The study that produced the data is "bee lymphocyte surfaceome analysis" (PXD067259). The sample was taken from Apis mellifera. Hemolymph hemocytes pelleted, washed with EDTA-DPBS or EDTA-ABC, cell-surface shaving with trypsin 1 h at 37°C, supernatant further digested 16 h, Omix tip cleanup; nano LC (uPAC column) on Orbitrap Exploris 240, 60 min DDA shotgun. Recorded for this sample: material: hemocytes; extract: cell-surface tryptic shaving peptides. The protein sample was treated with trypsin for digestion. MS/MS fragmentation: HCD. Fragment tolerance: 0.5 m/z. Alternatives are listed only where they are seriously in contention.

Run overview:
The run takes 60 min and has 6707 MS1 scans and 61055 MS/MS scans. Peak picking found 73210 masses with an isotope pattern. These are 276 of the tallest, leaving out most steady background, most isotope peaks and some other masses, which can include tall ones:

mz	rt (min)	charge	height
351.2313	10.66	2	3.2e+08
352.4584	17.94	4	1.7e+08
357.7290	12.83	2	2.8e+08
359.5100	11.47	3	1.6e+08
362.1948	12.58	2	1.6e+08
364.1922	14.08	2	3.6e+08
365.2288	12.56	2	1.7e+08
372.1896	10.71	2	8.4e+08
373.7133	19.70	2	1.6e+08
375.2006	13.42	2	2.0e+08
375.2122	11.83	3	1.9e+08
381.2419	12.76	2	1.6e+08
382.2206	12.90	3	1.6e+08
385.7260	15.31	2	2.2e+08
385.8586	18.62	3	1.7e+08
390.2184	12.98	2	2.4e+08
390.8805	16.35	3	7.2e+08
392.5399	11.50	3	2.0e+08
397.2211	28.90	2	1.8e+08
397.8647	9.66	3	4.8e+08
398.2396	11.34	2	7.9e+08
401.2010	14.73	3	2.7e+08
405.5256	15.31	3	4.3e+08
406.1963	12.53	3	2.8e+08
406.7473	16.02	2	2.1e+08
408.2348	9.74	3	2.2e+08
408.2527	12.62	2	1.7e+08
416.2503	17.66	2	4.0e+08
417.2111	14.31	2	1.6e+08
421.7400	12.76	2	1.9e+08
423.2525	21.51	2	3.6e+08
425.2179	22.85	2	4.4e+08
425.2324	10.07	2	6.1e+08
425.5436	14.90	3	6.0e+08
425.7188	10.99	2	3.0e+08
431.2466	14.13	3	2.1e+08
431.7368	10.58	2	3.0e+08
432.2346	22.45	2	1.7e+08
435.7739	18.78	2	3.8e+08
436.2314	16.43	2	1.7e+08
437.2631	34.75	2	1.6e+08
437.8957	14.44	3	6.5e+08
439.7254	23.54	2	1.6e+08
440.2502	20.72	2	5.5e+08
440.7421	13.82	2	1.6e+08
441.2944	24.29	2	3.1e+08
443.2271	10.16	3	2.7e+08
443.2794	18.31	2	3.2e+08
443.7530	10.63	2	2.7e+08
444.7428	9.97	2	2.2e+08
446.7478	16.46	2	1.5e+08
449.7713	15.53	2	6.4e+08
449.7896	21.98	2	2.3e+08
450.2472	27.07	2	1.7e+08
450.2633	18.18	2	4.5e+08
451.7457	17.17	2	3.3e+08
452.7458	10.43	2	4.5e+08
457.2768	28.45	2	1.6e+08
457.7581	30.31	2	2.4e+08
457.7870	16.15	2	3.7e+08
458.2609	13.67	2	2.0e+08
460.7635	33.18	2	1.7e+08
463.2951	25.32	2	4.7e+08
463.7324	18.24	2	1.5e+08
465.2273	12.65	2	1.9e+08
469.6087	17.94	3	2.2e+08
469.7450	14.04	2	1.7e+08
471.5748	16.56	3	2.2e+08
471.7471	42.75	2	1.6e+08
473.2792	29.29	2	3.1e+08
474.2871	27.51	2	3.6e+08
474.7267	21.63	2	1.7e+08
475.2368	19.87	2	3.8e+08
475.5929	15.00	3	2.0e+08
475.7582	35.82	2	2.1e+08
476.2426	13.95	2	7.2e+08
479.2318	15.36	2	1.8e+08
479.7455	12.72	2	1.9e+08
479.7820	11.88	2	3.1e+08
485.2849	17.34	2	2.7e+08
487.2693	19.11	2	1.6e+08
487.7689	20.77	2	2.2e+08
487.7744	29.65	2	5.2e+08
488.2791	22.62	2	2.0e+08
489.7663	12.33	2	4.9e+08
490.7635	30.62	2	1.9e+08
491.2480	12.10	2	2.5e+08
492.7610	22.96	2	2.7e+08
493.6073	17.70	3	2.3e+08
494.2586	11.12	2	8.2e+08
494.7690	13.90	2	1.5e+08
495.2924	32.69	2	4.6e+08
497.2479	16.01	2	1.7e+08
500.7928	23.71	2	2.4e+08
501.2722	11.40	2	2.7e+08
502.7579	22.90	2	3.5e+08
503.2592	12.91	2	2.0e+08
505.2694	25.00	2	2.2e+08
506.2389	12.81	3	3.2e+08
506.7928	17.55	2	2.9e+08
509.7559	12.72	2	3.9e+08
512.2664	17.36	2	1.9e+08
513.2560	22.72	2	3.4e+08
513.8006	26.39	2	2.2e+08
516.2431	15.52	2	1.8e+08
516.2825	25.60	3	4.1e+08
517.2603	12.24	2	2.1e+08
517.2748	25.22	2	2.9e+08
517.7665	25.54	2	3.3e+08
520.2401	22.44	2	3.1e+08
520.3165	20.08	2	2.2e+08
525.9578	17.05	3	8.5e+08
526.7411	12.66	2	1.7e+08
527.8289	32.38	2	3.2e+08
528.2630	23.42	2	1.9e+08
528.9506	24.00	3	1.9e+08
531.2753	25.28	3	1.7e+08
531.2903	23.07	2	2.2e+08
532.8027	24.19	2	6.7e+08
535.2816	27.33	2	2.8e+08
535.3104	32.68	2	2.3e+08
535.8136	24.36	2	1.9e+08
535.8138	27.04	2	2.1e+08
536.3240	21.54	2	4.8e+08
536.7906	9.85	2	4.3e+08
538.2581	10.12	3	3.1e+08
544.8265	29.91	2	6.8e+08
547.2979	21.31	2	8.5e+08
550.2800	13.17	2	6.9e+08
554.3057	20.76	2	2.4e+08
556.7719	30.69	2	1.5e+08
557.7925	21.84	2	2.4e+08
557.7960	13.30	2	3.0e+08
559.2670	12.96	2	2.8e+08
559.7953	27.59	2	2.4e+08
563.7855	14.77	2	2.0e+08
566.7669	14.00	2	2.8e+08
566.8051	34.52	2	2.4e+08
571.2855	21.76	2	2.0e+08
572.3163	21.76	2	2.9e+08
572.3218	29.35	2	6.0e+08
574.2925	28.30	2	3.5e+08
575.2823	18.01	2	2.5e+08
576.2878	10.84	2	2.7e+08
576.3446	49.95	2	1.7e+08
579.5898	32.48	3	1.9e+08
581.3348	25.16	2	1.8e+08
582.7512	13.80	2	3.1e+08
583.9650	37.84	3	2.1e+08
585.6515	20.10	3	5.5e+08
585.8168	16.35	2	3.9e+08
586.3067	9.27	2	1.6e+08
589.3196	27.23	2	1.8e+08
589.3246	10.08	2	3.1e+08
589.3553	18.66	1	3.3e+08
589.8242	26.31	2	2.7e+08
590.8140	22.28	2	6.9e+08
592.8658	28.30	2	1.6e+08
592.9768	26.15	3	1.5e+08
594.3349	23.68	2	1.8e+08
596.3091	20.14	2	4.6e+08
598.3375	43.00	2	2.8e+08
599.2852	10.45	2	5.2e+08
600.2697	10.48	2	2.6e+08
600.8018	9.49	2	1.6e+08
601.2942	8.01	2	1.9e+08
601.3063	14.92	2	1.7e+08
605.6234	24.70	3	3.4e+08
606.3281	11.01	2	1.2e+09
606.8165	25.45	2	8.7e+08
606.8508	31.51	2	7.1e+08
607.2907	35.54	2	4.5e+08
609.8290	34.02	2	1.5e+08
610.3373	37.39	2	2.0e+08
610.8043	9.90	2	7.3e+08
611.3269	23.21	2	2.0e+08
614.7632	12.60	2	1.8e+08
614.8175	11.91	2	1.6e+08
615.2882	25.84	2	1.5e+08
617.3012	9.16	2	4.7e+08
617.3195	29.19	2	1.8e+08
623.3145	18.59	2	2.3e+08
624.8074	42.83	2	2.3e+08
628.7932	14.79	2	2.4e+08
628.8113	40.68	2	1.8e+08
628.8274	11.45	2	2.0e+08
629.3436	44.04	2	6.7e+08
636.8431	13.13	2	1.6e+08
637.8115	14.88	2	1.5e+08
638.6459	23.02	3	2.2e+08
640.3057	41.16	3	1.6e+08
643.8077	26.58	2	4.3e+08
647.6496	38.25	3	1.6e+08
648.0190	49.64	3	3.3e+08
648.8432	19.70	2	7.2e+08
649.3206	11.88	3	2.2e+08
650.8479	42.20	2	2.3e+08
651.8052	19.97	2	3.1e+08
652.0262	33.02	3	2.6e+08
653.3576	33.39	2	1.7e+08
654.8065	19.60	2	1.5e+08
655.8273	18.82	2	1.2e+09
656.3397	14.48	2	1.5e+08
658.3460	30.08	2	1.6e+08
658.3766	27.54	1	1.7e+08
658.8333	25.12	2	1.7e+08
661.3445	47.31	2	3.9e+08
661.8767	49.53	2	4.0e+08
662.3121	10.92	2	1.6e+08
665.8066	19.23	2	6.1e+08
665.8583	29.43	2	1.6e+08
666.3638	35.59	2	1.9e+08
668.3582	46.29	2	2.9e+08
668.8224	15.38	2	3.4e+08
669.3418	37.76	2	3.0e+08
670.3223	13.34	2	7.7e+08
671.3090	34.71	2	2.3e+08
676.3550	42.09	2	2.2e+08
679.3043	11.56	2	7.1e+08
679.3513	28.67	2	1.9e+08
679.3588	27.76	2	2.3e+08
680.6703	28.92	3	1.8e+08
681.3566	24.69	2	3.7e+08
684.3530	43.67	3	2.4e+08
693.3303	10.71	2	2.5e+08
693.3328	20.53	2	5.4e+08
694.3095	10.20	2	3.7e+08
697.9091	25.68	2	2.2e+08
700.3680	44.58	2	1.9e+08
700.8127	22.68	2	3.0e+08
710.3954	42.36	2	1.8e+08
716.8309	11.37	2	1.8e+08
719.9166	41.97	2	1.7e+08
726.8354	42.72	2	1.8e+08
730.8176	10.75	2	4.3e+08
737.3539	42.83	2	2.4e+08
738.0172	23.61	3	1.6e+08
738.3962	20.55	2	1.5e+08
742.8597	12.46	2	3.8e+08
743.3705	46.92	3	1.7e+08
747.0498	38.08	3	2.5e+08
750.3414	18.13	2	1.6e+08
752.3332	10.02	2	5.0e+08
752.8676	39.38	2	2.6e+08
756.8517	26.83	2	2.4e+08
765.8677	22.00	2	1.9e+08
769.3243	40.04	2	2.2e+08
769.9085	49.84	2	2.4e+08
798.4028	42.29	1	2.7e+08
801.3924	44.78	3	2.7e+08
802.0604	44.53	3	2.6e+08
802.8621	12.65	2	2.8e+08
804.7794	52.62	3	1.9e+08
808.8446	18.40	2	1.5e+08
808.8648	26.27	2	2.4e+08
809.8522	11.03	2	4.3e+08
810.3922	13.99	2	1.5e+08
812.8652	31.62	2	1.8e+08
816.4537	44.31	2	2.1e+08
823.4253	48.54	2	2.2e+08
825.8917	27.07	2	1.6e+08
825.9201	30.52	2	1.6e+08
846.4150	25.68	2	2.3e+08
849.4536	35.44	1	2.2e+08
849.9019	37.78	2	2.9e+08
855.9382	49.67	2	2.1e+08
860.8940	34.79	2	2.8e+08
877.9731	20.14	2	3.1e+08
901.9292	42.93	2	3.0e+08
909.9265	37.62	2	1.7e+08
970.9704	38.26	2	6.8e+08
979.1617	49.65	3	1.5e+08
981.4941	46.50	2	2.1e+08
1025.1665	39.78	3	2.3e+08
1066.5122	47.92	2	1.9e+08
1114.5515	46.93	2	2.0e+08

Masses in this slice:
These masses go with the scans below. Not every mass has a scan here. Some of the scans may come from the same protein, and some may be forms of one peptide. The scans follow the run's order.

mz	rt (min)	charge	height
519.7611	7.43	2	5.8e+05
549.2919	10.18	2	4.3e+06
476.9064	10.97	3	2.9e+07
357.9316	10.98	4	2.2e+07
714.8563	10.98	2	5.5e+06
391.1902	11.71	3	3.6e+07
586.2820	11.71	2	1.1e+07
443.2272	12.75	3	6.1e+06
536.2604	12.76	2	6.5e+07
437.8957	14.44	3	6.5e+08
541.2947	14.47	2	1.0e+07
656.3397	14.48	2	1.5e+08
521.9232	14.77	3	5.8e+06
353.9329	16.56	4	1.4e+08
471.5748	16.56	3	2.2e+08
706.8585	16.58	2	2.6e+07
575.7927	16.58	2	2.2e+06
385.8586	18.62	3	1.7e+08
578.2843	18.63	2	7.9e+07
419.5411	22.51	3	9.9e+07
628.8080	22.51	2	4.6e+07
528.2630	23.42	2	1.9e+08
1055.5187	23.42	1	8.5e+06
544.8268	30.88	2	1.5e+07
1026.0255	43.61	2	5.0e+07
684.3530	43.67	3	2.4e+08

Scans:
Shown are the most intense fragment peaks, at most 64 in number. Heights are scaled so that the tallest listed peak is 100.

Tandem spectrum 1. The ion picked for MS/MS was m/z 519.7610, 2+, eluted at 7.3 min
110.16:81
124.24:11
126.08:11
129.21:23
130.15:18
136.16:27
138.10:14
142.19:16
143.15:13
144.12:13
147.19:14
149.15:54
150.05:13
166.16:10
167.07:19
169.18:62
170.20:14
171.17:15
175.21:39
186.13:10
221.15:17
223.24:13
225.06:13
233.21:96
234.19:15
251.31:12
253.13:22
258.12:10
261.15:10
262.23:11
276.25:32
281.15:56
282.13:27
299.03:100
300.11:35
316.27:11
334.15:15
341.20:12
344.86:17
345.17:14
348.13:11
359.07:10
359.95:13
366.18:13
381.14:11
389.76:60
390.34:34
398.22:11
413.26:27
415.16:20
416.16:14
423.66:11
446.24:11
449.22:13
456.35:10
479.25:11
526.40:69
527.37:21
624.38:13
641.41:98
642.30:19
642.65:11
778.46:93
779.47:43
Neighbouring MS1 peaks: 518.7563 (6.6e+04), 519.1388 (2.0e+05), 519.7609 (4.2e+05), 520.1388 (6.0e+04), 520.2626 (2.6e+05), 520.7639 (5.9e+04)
Putative peptide: M(+15.99)IHDLHTR
Certainty: 99%
Other candidates: n/a
Protein: Hexamerin 70b (Hex70b, Q6J4Q1)
Peak assignments:
H immonium	110.16
y1	175.21
a2	233.21
b2	261.15
y2	276.25
y6 2+	389.76
b3	398.22
y3	413.26
y4	526.40
y4 iso1	527.37
y5-NH3	624.38
y5	641.41
y5 iso1	642.30
y6	778.46
y6 iso1	779.47

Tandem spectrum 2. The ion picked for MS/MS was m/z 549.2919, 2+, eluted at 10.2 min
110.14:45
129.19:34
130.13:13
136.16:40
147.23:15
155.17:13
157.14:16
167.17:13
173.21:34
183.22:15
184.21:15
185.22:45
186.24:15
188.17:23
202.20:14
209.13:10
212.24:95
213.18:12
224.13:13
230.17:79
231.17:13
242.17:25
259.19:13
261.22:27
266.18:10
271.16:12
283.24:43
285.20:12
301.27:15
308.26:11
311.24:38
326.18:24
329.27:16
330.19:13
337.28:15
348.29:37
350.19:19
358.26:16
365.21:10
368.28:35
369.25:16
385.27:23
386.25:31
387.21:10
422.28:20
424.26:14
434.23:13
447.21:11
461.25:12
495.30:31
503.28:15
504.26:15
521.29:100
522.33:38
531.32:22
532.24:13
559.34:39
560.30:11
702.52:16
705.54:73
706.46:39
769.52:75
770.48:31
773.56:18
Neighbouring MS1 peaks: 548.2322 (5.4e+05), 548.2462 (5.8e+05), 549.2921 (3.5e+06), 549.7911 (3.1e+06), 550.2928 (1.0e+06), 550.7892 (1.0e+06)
Putative peptide: GATVPLHM(+15.99)QK
Certainty: 99%
Other candidates: n/a
Protein: Hexamerin 70b (Hex70b, Q6J4Q1)
Peak assignments:
H immonium	110.14
b2	129.19
y1	147.23
a3	202.20
b3-H2O	212.24
b3	230.17
a4	301.27
b4-H2O	311.24
b4	329.27
y6 2+	385.27
y3	422.28
y4	559.34
y4 iso1	560.30
y6	769.52
y6 iso1	770.48

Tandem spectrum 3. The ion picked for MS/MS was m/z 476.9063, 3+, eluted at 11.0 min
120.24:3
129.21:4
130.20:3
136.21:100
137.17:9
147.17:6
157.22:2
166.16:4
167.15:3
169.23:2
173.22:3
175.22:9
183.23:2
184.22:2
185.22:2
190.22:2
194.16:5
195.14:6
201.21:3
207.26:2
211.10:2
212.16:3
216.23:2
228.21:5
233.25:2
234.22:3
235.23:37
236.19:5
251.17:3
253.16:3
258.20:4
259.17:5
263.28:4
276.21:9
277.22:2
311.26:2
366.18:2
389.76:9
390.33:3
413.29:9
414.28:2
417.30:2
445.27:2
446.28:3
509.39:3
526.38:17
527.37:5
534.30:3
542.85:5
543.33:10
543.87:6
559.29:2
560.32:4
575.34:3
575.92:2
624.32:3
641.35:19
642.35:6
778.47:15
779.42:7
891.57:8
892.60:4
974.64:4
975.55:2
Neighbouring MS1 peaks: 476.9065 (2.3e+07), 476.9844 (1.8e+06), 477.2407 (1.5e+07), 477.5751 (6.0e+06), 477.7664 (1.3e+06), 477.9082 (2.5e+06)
Compared with scan 1, the neutral mass is about 390.19 Da heavier. Shared peaks include scan 1's y1, y2, y3, y4, y5 and y6.
Putative peptide: YVQM(+15.99)IHDLHTR
Certainty: 99%
Other candidates: n/a
Protein: Hexamerin 70b (Hex70b, Q6J4Q1)
Peak assignments:
Y immonium	136.21
y1-H2O	157.22
y1	175.22
a2	235.23
y2-H2O	258.20
y2-NH3	259.17
b2	263.28
y2	276.21
y6 2+ or y9 3+	389.76
y3	413.29
y3 iso1	414.28
y7 2+	446.28
y4	526.38
y4 iso1	527.37
y5	641.35
y5 iso1	642.35
y6	778.47
y6 iso1	779.42
y7	891.57
y7 iso1	892.60

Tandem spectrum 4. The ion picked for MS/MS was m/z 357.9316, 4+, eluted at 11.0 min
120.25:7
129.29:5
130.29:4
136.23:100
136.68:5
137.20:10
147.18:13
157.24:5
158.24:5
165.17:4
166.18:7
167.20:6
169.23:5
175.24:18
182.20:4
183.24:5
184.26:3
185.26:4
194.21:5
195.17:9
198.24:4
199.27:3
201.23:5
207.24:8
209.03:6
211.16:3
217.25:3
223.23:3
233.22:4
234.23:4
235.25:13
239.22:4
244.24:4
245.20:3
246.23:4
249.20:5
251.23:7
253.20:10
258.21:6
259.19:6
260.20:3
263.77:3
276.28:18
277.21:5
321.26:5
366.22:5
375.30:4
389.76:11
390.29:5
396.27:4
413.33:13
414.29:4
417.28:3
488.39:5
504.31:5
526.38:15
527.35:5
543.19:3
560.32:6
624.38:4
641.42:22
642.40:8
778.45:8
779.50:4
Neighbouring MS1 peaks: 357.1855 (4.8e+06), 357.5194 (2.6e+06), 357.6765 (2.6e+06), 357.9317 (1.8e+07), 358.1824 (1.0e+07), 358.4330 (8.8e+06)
The same neutral mass as scan 3, in a different charge state and at about the same time. Recurring here: that scan's y1, y2, y3, y4, y5 and y6.
Putative peptide: YVQM(+15.99)IHDLHTR
Certainty: 99%
Other candidates: n/a
Protein: Hexamerin 70b (Hex70b, Q6J4Q1)
Peak assignments:
Y immonium	136.23
y1	175.24
a2	235.25
y2-H2O	258.21
y2-NH3	259.19
y2	276.28
y5 2+	321.26
y6 2+ or y9 3+	389.76
y3-NH3	396.27
y3	413.33
y3 iso1	414.29
y4	526.38
y4 iso1	527.35
y5	641.42
y5 iso1	642.40
y6	778.45
y6 iso1	779.50

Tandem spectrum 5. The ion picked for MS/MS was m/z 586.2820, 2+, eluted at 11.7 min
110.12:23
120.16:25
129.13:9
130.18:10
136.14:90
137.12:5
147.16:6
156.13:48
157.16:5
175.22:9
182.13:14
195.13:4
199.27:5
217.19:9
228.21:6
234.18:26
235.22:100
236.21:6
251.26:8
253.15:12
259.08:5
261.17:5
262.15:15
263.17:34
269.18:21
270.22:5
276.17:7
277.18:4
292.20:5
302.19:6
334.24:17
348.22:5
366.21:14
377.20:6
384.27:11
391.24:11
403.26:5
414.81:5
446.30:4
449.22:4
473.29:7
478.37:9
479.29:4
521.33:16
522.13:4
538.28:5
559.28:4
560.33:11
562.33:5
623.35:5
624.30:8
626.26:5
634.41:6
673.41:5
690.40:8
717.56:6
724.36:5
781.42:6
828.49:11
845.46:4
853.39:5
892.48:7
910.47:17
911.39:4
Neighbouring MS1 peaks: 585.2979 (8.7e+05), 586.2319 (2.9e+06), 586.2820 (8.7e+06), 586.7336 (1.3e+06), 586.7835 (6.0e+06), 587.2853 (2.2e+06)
Relative to scan 3, this peptide measures about 257.15 Da lighter. Shared peaks include that scan's b2. Shifted by that mass: that scan's y3 to 156.13 (y1 here), y4 to 269.18 (y2 here), y5 to 384.27 (y3 here), y6 to 521.33 (y4 here).
Putative peptide: YVQM(+15.99)IHDLH
Certainty: 99%
Other candidates: n/a
Protein: Hexamerin 70b (Hex70b, Q6J4Q1)
Peak assignments:
H immonium	110.12
y1	156.13
a2	235.22
y2-H2O	251.26
y4 2+	261.17
b2	263.17
y2	269.18
y3-H2O	366.21
y3	384.27
b3	391.24
y4	521.33
b4	538.28
a5	623.35
y6	781.42
y7-NH3	892.48

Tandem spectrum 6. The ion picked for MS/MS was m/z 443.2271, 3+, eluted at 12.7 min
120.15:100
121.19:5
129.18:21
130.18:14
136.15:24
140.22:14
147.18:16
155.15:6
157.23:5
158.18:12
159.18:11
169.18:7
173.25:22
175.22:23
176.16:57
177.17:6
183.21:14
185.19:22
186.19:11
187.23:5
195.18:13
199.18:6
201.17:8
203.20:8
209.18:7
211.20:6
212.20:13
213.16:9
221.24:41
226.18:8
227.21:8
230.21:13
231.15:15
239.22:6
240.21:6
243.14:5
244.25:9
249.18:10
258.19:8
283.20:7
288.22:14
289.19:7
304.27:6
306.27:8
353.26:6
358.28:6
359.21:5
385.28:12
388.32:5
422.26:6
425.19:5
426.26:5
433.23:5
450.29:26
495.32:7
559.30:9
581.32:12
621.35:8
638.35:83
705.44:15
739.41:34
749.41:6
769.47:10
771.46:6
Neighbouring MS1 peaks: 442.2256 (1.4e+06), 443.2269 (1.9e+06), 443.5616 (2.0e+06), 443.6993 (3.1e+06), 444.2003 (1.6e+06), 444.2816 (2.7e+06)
Putative peptide: ETGATVPLHM(+15.99)QK
Certainty: 98%
Other candidates: n/a
Protein: Hexamerin 70b (Hex70b, Q6J4Q1)
Peak assignments:
y1-H2O	129.18
y1	147.18
a2	203.20
b2	231.15
y2-NH3	258.19
b3	288.22
y6 2+ or b8 2+	385.28
y3	422.26
y4 or b6	559.30
b7-H2O	638.35
y6 or b8	769.47

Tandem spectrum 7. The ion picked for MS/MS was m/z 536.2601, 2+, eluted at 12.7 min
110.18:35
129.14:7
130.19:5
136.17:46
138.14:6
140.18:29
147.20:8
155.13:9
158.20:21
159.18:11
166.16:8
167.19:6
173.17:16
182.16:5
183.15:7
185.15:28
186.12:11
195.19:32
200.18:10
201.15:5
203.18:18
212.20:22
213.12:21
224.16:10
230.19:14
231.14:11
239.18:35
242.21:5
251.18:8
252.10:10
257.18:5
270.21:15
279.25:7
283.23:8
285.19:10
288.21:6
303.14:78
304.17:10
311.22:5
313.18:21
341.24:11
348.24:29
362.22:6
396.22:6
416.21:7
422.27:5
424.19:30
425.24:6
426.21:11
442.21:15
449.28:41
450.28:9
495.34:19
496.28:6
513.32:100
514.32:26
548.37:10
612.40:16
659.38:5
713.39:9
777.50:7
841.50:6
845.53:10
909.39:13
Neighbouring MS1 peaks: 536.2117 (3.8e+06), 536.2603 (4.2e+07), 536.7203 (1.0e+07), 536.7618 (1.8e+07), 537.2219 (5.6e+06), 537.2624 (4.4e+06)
Putative peptide: ETGATVPLHM(+15.99)
Certainty: 99%
Other candidates: n/a
Protein: Hexamerin 70b (Hex70b, Q6J4Q1)
Peak assignments:
H immonium	110.18
y1	166.16
a2	203.18
b3-H2O	270.21
y2-H2O	285.19
b3	288.21
y2	303.14
b4-H2O	341.24
y3	416.21
b5-H2O	442.21
y4-H2O	495.34
y4-H2O iso1	496.28
y4	513.32
y4 iso1	514.32
y5	612.40
y6	713.39
y8	841.50

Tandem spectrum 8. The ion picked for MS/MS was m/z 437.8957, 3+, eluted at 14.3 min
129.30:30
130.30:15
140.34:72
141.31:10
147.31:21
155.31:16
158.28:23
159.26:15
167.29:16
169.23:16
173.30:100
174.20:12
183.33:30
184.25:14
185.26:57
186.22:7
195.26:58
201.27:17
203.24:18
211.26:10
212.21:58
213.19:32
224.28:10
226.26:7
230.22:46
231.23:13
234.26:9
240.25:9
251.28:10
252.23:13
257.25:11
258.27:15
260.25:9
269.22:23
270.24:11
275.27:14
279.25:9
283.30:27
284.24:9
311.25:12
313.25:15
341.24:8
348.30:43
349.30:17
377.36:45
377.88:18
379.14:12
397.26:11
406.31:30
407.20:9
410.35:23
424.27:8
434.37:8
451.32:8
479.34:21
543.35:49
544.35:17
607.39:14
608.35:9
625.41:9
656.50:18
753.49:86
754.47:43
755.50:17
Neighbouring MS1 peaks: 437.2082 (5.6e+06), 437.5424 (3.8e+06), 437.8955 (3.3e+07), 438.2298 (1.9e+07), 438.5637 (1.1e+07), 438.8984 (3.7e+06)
Compared with scan 7, the neutral mass is about 240.16 Da heavier. Shifted by that mass: scan 7's y1 to 406.31 (y3 here), y2 to 543.35 (y4 here), y3 to 656.50 (y5 here), y4 to 753.49 (y6 here).
Putative peptide: ETGATVPLHMQK
Certainty: 99%
Other candidates: n/a
Protein: Hexamerin 70b (Hex70b, Q6J4Q1)
Peak assignments:
y1	147.31
a2	203.24
y2-H2O	257.25
y2-NH3	258.27
a3	260.25
y2	275.27
b4-H2O	341.24
y6 2+	377.36
y3	406.31
y3 iso1	407.20
y4	543.35
y4 iso1	544.35
y5	656.50
y6	753.49
y6 iso1	754.47

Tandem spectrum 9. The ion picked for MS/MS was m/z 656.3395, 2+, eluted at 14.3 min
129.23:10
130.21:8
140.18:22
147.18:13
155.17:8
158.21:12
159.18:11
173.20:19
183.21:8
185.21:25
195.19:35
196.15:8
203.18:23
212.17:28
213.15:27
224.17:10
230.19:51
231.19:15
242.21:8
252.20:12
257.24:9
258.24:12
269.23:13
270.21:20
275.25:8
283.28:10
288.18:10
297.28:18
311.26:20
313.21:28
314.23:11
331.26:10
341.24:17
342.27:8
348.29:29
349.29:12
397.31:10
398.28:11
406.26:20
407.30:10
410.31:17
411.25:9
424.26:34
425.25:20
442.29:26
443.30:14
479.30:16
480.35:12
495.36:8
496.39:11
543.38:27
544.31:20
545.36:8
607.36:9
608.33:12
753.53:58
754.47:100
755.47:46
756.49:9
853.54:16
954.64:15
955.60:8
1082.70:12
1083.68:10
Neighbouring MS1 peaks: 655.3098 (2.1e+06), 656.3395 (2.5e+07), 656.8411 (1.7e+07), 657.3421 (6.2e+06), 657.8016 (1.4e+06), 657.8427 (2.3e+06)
Same neutral mass as scan 8, at another charge and at about the same time. The peaks in common include that scan's y1, y2, y3, y4 and y6.
Putative peptide: ETGATVPLHMQK
Certainty: 99%
Other candidates: n/a
Protein: Hexamerin 70b (Hex70b, Q6J4Q1)
Peak assignments:
y1-H2O	129.23
y1	147.18
a2	203.18
y2-H2O	257.24
y2-NH3	258.24
b3-H2O	270.21
y2	275.25
b3	288.18
a4	331.26
b4-H2O	341.24
y3	406.26
b5-H2O	442.29
y4	543.38
y6	753.53

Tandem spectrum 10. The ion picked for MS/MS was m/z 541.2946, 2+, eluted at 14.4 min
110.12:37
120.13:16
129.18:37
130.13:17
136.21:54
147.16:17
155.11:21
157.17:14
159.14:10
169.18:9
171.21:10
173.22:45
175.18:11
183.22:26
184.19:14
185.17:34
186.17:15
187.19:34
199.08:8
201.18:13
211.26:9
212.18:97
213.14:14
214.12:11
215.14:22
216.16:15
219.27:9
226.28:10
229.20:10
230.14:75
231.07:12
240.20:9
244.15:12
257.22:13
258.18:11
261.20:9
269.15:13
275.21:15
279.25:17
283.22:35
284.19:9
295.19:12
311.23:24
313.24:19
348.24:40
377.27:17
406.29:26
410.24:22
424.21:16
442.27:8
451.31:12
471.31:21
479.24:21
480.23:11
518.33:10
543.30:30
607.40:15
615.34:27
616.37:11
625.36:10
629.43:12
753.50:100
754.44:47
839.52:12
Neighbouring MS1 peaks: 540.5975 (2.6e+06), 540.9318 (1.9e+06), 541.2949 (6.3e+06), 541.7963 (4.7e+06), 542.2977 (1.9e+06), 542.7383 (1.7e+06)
Against scan 2, the neutral mass is about 15.99 Da lighter. Recurring here: that scan's b3 and y1. Shifted by that mass, divided by the ion's charge: scan 2's y3 to 406.29, y4 to 543.30, y6 to 753.50, y6 2+ to 377.27.
Putative peptide: GATVPLHMQK
Certainty: 99%
Other candidates: n/a
Protein: Hexamerin 70b (Hex70b, Q6J4Q1)
Peak assignments:
H immonium	110.12
b2 or y1-H2O	129.18
y1	147.16
b3-H2O	212.18
b3	230.14
y2-H2O	257.22
y2	275.21
b4-H2O	311.23
y6 2+	377.27
y3	406.29
y4	543.30
y6	753.50
y6 iso1	754.44

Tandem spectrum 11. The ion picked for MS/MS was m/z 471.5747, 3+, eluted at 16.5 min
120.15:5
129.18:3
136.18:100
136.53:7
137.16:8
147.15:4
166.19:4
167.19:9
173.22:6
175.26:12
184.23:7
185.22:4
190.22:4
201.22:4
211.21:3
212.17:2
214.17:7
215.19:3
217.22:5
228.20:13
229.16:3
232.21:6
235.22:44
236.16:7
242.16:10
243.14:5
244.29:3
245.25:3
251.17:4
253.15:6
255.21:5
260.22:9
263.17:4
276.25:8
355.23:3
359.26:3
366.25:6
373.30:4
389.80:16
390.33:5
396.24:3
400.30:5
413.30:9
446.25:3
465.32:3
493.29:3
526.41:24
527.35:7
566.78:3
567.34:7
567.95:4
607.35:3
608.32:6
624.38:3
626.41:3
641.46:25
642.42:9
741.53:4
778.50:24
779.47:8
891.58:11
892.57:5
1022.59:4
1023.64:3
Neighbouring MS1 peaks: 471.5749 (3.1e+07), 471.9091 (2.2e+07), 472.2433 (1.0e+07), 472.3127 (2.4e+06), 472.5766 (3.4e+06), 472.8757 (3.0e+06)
Against scan 3, the neutral mass is about 15.99 Da lighter. Shared peaks include that scan's b2, y1, y2, y3, y4, y5, y6 and y7.
Putative peptide: YVQMIHDLHTR
Certainty: 99%
Other candidates: n/a
Protein: Hexamerin 70b (Hex70b, Q6J4Q1)
Peak assignments:
Y immonium	136.18
y1	175.26
a2	235.22
y6 3+	260.22
b2	263.17
y2	276.25
b3-H2O	373.30
y6 2+	389.80
y3-NH3	396.24
y3	413.30
y4	526.41
y4 iso1	527.35
y5	641.46
y5 iso1	642.42
y6	778.50
y6 iso1	779.47
y7	891.58
y7 iso1	892.57
y8	1022.59
y8 iso1	1023.64

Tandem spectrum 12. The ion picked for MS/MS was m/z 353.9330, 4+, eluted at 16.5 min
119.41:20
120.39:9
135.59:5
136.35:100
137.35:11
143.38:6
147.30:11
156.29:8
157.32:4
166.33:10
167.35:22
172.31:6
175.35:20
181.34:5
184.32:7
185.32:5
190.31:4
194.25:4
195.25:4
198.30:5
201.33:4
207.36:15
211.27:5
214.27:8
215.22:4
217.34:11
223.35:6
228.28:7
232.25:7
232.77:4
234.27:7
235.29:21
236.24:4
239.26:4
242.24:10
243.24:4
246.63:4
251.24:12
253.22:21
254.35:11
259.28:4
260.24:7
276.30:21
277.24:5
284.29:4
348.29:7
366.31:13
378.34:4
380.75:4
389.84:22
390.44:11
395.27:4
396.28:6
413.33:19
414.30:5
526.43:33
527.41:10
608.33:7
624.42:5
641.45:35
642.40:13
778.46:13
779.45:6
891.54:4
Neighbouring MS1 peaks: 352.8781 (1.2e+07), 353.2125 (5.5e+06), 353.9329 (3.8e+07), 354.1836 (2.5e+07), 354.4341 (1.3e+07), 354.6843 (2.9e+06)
Same neutral mass as scan 11, in a different charge state and at about the same time. Shared peaks include scan 11's y1, y2, y3, y4, y5, y6, y6 2+ and y7.
Putative peptide: YVQMIHDLHTR
Certainty: 99%
Other candidates: n/a
Protein: Hexamerin 70b (Hex70b, Q6J4Q1)
Peak assignments:
Y immonium	136.35
y1	175.35
y3 2+	207.36
a2	235.29
y2-NH3	259.28
y2	276.30
y6 2+	389.84
y3-H2O	395.27
y3-NH3	396.28
y3	413.33
y3 iso1	414.30
y4	526.43
y4 iso1	527.41
y5-NH3	624.42
y5	641.45
y5 iso1	642.40
y6	778.46
y6 iso1	779.45
y7	891.54

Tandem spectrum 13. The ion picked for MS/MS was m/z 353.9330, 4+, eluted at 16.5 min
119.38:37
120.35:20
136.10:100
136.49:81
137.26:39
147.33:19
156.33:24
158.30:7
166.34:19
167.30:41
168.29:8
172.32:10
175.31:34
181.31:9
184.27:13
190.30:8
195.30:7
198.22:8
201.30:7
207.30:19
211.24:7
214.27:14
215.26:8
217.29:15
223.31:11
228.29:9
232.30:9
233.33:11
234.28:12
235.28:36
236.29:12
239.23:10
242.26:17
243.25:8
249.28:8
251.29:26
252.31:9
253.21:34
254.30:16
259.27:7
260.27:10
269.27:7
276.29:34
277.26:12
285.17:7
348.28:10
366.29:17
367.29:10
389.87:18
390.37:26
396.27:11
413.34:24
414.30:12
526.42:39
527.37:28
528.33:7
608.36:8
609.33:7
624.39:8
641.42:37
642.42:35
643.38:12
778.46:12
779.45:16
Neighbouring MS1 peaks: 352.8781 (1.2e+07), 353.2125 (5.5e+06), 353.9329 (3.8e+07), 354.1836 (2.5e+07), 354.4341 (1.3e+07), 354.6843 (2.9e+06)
Same precursor as scan 12 and at about the same time. The peaks in common include scan 12's y1, y2, y3, y3 2+, y4, y5, y6 and y6 2+.
Putative peptide: YVQMIHDLHTR
Certainty: 99%
Other candidates: n/a
Protein: Hexamerin 70b (Hex70b, Q6J4Q1)
Peak assignments:
Y immonium	136.10
y1	175.31
y3 2+	207.30
a2	235.28
y2-NH3	259.27
y2	276.29
y6 2+	389.87
y3-NH3	396.27
y3	413.34
y4	526.42
y5-NH3	624.39
y5	641.42
y6	778.46

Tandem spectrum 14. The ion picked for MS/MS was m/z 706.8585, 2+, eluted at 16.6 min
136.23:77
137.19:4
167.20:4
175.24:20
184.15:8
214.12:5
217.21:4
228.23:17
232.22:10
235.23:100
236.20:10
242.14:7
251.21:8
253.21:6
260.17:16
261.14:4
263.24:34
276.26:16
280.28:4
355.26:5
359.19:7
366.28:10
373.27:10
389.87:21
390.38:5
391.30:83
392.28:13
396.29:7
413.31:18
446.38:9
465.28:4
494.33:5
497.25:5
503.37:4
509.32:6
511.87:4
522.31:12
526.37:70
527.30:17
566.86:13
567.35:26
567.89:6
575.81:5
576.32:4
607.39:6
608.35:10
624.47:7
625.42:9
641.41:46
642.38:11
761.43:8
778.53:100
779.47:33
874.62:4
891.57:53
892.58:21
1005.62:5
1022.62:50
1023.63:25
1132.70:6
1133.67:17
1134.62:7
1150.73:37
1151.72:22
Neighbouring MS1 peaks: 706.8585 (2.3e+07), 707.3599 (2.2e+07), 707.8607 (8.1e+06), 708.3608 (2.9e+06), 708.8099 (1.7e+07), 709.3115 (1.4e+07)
The same neutral mass as scan 11, in a different charge state and at about the same time. The peaks in common include scan 11's y2, y3, y4, y5, y6, y6 2+, y7 and y8.
Putative peptide: YVQMIHDLHTR
Certainty: 99%
Other candidates: n/a
Protein: Hexamerin 70b (Hex70b, Q6J4Q1)
Peak assignments:
y1	175.24
a2	235.23
b2	263.24
y2	276.26
b3-H2O	373.27
y6 2+	389.87
b3	391.30
b3 iso1	392.28
y3-NH3	396.29
y3	413.31
y7 2+	446.38
a4	494.33
y4-NH3	509.32
y8 2+	511.87
b4	522.31
y4	526.37
y4 iso1	527.30
y9-H2O 2+	566.86
y9 2+	575.81
a5	607.39
y5-NH3	624.47
y10 2+	625.42
y5	641.41
y5 iso1	642.38
y6-NH3	761.43
y6	778.53
y6 iso1	779.47
y7-NH3	874.62
y7	891.57
y7 iso1	892.58
y8-NH3	1005.62
y8	1022.62
y8 iso1	1023.63
y9-H2O	1132.70
y9-NH3	1133.67
y9-NH3 iso1	1134.62
y9	1150.73
y9 iso1	1151.72

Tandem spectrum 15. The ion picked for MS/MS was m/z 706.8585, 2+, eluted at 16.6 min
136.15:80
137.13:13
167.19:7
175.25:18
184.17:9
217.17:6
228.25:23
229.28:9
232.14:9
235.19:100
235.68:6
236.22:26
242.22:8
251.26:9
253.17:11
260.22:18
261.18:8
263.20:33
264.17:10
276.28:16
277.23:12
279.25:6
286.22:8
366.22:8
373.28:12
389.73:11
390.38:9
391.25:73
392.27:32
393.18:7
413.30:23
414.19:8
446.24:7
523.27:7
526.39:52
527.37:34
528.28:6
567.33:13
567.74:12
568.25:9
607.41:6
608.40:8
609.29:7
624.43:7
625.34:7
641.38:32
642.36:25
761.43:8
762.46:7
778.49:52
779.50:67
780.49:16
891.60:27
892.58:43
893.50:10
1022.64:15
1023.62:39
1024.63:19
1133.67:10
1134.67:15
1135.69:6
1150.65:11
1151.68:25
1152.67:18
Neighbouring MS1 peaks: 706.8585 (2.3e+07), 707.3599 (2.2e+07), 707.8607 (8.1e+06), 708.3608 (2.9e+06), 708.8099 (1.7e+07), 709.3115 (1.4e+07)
The same precursor as scan 14 and at about the same time. The peaks in common include that scan's y4, y5, y6, y6 2+, y7, y7 2+, y8 and y9.
Putative peptide: YVQMIHDLHTR
Certainty: 99%
Other candidates: n/a
Protein: Hexamerin 70b (Hex70b, Q6J4Q1)
Peak assignments:
y1	175.25
a2	235.19
b2	263.20
y2	276.28
b3-H2O	373.28
y6 2+	389.73
b3	391.25
y3	413.30
y3 iso1	414.19
y7 2+	446.24
y4	526.39
a5	607.41
y5-NH3	624.43
y5	641.38
y6-NH3	761.43
y6	778.49
y7	891.60
y8	1022.64
y9-NH3	1133.67
y9	1150.65

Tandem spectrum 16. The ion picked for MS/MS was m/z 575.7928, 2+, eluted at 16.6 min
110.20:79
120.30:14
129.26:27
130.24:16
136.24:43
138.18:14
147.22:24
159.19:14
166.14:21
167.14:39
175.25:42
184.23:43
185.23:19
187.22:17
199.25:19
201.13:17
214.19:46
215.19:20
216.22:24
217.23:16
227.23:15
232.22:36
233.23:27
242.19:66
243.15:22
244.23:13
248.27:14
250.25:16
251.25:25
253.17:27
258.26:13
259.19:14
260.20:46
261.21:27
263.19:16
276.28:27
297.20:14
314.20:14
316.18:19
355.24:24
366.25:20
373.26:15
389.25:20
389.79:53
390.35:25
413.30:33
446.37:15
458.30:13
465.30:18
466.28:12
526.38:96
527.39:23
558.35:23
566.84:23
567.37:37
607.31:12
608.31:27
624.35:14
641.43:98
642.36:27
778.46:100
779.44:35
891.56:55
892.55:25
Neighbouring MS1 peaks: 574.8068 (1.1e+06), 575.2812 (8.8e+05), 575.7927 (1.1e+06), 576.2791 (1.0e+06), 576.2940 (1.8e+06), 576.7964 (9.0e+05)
Compared with scan 11, this peptide measures about 262.13 Da lighter. The two peak together, so the shorter may have broken off the longer in the ion source. Recurring here: that scan's y1, y2, y3, y4, y5, y6, y6 2+ and y7.
Putative peptide: QMIHDLHTR
Certainty: 99%
Other candidates: n/a
Protein: Hexamerin 70b (Hex70b, Q6J4Q1)
Peak assignments:
H immonium	110.20
y1	175.25
a2	232.22
b2-H2O	242.19
y2-H2O	258.26
y2-NH3	259.19
b2	260.20
y2	276.28
b3-H2O	355.24
b3	373.26
y6 2+	389.79
y3	413.30
y7 2+	446.37
y4	526.38
y4 iso1	527.39
precursor-H2O 2+	566.84
b5-H2O	607.31
b5-NH3	608.31
y5-NH3	624.35
y5	641.43
y5 iso1	642.36
y6	778.46
y6 iso1	779.44
y7	891.56
y7 iso1	892.55

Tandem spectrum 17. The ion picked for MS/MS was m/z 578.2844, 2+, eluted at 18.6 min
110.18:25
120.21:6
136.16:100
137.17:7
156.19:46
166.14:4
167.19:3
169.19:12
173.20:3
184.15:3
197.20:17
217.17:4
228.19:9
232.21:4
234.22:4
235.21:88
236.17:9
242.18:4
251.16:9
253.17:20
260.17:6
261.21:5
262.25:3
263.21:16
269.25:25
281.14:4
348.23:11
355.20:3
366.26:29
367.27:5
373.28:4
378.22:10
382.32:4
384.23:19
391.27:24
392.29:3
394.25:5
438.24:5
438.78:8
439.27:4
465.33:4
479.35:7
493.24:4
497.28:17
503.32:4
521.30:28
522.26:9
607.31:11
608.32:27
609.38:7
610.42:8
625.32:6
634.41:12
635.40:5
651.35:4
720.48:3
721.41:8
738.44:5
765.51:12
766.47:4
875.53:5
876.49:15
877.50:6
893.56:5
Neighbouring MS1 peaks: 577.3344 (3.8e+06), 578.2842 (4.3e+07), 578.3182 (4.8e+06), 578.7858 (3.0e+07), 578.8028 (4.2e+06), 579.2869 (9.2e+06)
Compared with scan 5, this peptide measures about 16.00 Da lighter. Recurring here: scan 5's b2, b3, y1, y2, y3 and y4. Moved by the same mass: that scan's y6 to 765.51.
Putative peptide: YVQMIHDLH
Certainty: 99%
Other candidates: n/a
Protein: Hexamerin 70b (Hex70b, Q6J4Q1)
Peak assignments:
H immonium	110.18
y1	156.19
a2	235.21
y2-H2O	251.16
b2	263.21
y2	269.25
y3-H2O	366.26
b3-H2O	373.28
y3	384.23
b3	391.27
b3 iso1	392.29
y4-H2O	503.32
y4	521.30
y5	634.41
b5	635.40
y6	765.51
y6 iso1	766.47
y7-H2O	875.53
y7-NH3	876.49
y7-NH3 iso1	877.50
y7	893.56

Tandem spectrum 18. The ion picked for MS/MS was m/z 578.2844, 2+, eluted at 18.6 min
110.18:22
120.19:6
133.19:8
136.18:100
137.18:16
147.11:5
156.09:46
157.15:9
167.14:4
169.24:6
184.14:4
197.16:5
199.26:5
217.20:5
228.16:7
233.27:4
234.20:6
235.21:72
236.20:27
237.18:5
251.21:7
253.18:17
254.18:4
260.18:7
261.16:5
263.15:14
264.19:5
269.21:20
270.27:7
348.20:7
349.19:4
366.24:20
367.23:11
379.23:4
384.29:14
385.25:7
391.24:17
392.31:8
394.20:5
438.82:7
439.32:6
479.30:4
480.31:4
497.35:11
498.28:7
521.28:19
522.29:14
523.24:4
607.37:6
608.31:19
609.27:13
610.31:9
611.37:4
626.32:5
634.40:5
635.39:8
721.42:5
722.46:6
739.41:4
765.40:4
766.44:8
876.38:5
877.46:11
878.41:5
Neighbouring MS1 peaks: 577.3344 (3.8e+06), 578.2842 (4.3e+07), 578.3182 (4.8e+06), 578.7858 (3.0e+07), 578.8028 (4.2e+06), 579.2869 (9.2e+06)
The same precursor as scan 17 and at about the same time. Shared peaks include that scan's b3, b5, y1, y2, y3, y4, y5 and y6.
Putative peptide: YVQMIHDLH
Certainty: 99%
Other candidates: n/a
Protein: Hexamerin 70b (Hex70b, Q6J4Q1)
Peak assignments:
H immonium	110.18
y1	156.09
a2	235.21
y2-H2O	251.21
b2	263.15
y2	269.21
y3-H2O	366.24
y3	384.29
b3	391.24
y4	521.28
b4	522.29
b4 iso1	523.24
a5	607.37
y5	634.40
b5	635.39
y6	765.40
y7-NH3	876.38

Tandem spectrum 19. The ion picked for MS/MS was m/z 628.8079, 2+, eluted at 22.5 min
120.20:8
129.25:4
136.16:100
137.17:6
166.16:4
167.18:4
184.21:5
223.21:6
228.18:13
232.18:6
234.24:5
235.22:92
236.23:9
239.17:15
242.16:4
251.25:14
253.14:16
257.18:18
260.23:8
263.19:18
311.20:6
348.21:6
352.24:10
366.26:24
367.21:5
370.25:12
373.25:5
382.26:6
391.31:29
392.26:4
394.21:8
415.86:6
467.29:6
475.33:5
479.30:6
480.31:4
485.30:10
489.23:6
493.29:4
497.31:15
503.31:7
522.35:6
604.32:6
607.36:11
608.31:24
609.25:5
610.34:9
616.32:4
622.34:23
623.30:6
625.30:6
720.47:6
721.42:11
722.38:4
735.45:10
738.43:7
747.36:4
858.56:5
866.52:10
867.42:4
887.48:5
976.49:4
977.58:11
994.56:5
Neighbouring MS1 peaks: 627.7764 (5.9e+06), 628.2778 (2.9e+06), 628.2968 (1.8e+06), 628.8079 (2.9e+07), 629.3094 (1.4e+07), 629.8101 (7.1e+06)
Against scan 17, the neutral mass is about 101.05 Da heavier. Recurring here: scan 17's b2 and b3. Moved by the same mass: that scan's y1 to 257.18 (y2 here), y2 to 370.25 (y3 here), y3 to 485.30 (y4 here), y4 to 622.34 (y5 here), y5 to 735.45 (y6 here).
Putative peptide: YVQMIHDLHT
Certainty: 99%
Other candidates: n/a
Protein: Hexamerin 70b (Hex70b, Q6J4Q1)
Peak assignments:
y1	120.20
a2	235.22
y2-H2O	239.17
y2	257.18
b2	263.19
y3-H2O	352.24
y3	370.25
b3-H2O	373.25
b3	391.31
b3 iso1	392.26
y4-H2O	467.29
y4	485.30
b4	522.35
y5-H2O	604.32
a5	607.36
y5	622.34
y5 iso1	623.30
y6	735.45
y7	866.52
y7 iso1	867.42
b7	887.48
y8-H2O	976.49
y8-NH3	977.58
y8	994.56

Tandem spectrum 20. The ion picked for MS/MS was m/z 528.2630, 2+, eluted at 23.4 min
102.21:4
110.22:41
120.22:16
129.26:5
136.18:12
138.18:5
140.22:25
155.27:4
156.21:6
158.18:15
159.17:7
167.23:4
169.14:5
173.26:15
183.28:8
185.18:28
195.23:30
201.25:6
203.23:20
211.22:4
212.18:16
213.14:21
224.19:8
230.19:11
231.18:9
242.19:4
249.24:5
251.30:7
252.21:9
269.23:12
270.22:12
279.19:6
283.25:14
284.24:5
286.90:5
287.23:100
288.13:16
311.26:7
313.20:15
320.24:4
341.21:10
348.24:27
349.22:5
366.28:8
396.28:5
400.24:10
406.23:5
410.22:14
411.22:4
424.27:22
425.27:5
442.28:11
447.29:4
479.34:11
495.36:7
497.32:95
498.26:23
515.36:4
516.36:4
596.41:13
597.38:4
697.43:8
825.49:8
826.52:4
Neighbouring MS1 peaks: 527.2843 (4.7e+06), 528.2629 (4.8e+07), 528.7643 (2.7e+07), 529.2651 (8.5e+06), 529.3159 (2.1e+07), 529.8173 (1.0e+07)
Compared with scan 7, this peptide measures about 15.99 Da lighter. Shifted by that mass: scan 7's y2 to 287.23, y3 to 400.24, y4 to 497.32, y5 to 596.41, y6 to 697.43.
Putative peptide: ETGATVPLHM
Certainty: 99%
Other candidates: n/a
Protein: Hexamerin 70b (Hex70b, Q6J4Q1)
Peak assignments:
a1	102.21
H immonium	110.22
a2	203.23
b2-H2O	213.14
y2-H2O	269.23
b3-H2O	270.22
y2	287.23
b4-H2O	341.21
y3	400.24
b5-H2O	442.28
y4-H2O	479.34
y4	497.32
y4 iso1	498.26
y5	596.41
y5 iso1	597.38
y6	697.43
y8	825.49
y8 iso1	826.52

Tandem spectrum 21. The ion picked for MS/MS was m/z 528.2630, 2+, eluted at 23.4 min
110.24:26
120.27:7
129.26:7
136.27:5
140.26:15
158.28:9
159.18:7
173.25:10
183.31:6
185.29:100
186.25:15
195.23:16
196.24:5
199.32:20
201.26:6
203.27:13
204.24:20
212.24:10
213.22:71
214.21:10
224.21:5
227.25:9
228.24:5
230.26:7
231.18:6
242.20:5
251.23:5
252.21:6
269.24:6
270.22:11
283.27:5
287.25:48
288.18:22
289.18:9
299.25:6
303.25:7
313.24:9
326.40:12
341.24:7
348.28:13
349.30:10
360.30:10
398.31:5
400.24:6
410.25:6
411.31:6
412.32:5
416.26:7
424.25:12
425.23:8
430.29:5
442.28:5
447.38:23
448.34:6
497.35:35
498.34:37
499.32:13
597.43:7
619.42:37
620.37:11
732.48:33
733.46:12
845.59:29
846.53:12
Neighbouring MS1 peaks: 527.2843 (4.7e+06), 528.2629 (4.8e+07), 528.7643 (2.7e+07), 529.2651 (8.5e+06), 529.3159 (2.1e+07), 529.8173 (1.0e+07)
Same precursor as scan 20 and at about the same time. Shared peaks include scan 20's y2, y3 and y4.
Putative peptide: ETGATVPLHM
Certainty: 99%
Other candidates: n/a
Protein: Hexamerin 70b (Hex70b, Q6J4Q1)
Peak assignments:
H immonium	110.24
a2	203.27
b2-H2O	213.22
y2-H2O	269.24
b3-H2O	270.22
y2	287.25
b4-H2O	341.24
y3	400.24
b5-H2O	442.28
y4	497.35

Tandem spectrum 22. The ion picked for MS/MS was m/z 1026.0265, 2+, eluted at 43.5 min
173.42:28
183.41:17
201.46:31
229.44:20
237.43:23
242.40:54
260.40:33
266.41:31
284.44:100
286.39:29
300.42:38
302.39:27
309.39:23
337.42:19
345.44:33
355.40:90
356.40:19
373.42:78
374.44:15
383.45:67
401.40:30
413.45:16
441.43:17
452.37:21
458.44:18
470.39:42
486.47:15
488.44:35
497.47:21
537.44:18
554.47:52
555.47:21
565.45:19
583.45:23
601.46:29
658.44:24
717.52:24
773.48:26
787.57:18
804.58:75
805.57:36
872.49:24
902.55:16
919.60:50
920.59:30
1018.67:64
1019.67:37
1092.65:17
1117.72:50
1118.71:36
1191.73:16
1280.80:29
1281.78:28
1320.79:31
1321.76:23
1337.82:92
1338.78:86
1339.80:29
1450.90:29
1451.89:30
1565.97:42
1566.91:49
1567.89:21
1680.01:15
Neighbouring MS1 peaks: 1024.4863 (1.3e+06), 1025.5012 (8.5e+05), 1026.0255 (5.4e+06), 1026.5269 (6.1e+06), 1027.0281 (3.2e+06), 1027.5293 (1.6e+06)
Putative peptide: ISTAIDLGYVVDSYGNHVK
Certainty: 99%
Other candidates: n/a
Protein: Hexamerin 70b (Hex70b, Q6J4Q1)
Peak assignments:
a2	173.42
b2-H2O or y3-H2O 2+	183.41
b2	201.46
b3	302.39
b4-H2O	355.40
b4-H2O iso1	356.40
b4	373.42
b4 iso1	374.44
y3	383.45
a5	458.44
b5	486.47
y4	497.47
y5-NH3	537.44
y5	554.47
y5 iso1	555.47
b6-H2O	583.45
b6	601.46
y6	717.52
y7-NH3	787.57
y7	804.58
y7 iso1	805.57
y8-NH3	902.55
y8	919.60
y8 iso1	920.59
y9	1018.67
y9 iso1	1019.67
y10	1117.72
y10 iso1	1118.71
y11	1280.80
y11 iso1	1281.78
y12-NH3	1320.79
y12-NH3 iso1	1321.76
y12	1337.82
y12 iso1	1338.78
y13	1450.90
y13 iso1	1451.89
y14	1565.97
y14 iso1	1566.91

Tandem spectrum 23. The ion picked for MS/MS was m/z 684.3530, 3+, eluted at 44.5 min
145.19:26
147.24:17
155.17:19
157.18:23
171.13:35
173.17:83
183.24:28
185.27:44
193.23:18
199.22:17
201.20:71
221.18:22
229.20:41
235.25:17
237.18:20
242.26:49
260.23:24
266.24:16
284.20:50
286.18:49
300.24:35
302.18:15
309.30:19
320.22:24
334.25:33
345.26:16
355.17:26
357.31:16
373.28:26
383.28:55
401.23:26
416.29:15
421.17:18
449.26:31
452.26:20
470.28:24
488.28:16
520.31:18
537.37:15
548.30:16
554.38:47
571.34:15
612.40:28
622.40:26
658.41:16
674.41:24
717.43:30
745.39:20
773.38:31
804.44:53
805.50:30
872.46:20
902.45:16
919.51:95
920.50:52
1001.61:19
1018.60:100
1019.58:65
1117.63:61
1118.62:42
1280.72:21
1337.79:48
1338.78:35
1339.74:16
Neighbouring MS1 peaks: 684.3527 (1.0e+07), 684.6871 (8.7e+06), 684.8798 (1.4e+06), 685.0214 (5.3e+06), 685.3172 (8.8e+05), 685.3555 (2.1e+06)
The same neutral mass as scan 22, in a different charge state. Shared peaks include scan 22's y5, y6, y7, y8, y9, y10, y11 and y12.
Putative peptide: ISTAIDLGYVVDSYGNHVK
Certainty: 99%
Other candidates: n/a
Protein: Hexamerin 70b (Hex70b, Q6J4Q1)
Peak assignments:
y1	147.24
a2	173.17
b2	201.20
y2-NH3	229.20
b3-H2O	284.20
b3	302.18
a4	345.26
b4-H2O	355.17
b4	373.28
y3	383.28
y5-NH3	537.37
y5	554.38
y6	717.43
y7	804.44
y7 iso1	805.50
y8-NH3	902.45
y8	919.51
y8 iso1	920.50
y9	1018.60
y9 iso1	1019.58
y10	1117.63
y10 iso1	1118.62
y11	1280.72
y12	1337.79
y12 iso1	1338.78

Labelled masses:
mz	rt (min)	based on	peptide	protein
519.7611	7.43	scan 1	M(+15.99)IHDLHTR	Hex70b
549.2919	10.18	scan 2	GATVPLHM(+15.99)QK	Hex70b
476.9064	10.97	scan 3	YVQM(+15.99)IHDLHTR	Hex70b
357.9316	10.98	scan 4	YVQM(+15.99)IHDLHTR	Hex70b
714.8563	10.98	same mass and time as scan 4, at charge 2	YVQM(+15.99)IHDLHTR	Hex70b
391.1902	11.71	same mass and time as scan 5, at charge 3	YVQM(+15.99)IHDLH	Hex70b
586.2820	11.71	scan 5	YVQM(+15.99)IHDLH	Hex70b
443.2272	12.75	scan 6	ETGATVPLHM(+15.99)QK	Hex70b
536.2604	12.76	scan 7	ETGATVPLHM(+15.99)	Hex70b
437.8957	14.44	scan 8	ETGATVPLHMQK	Hex70b
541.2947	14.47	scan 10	GATVPLHMQK	Hex70b
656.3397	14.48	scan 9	ETGATVPLHMQK	Hex70b
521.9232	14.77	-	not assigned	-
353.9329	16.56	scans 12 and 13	YVQMIHDLHTR	Hex70b
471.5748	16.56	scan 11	YVQMIHDLHTR	Hex70b
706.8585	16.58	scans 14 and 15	YVQMIHDLHTR	Hex70b
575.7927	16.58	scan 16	QMIHDLHTR	Hex70b
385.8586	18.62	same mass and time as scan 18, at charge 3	YVQMIHDLH	Hex70b
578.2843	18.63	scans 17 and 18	YVQMIHDLH	Hex70b
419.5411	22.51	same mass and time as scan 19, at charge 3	YVQMIHDLHT	Hex70b
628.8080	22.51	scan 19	YVQMIHDLHT	Hex70b
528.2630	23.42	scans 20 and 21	ETGATVPLHM	Hex70b
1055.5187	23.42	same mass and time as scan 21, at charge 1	ETGATVPLHM	Hex70b
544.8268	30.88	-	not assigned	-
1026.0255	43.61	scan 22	ISTAIDLGYVVDSYGNHVK	Hex70b
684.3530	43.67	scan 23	ISTAIDLGYVVDSYGNHVK	Hex70b

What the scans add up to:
- Scans 1, 2, 3, 4, 5, 6, 7, 8, 9, 10, 11, 12, 13, 14, 15, 16, 17, 18, 19, 20, 21, 22 and 23: 9 peptides of Hexamerin 70b (Hex70b, Q6J4Q1). These scans cover residues 310-351 of its 683 residues.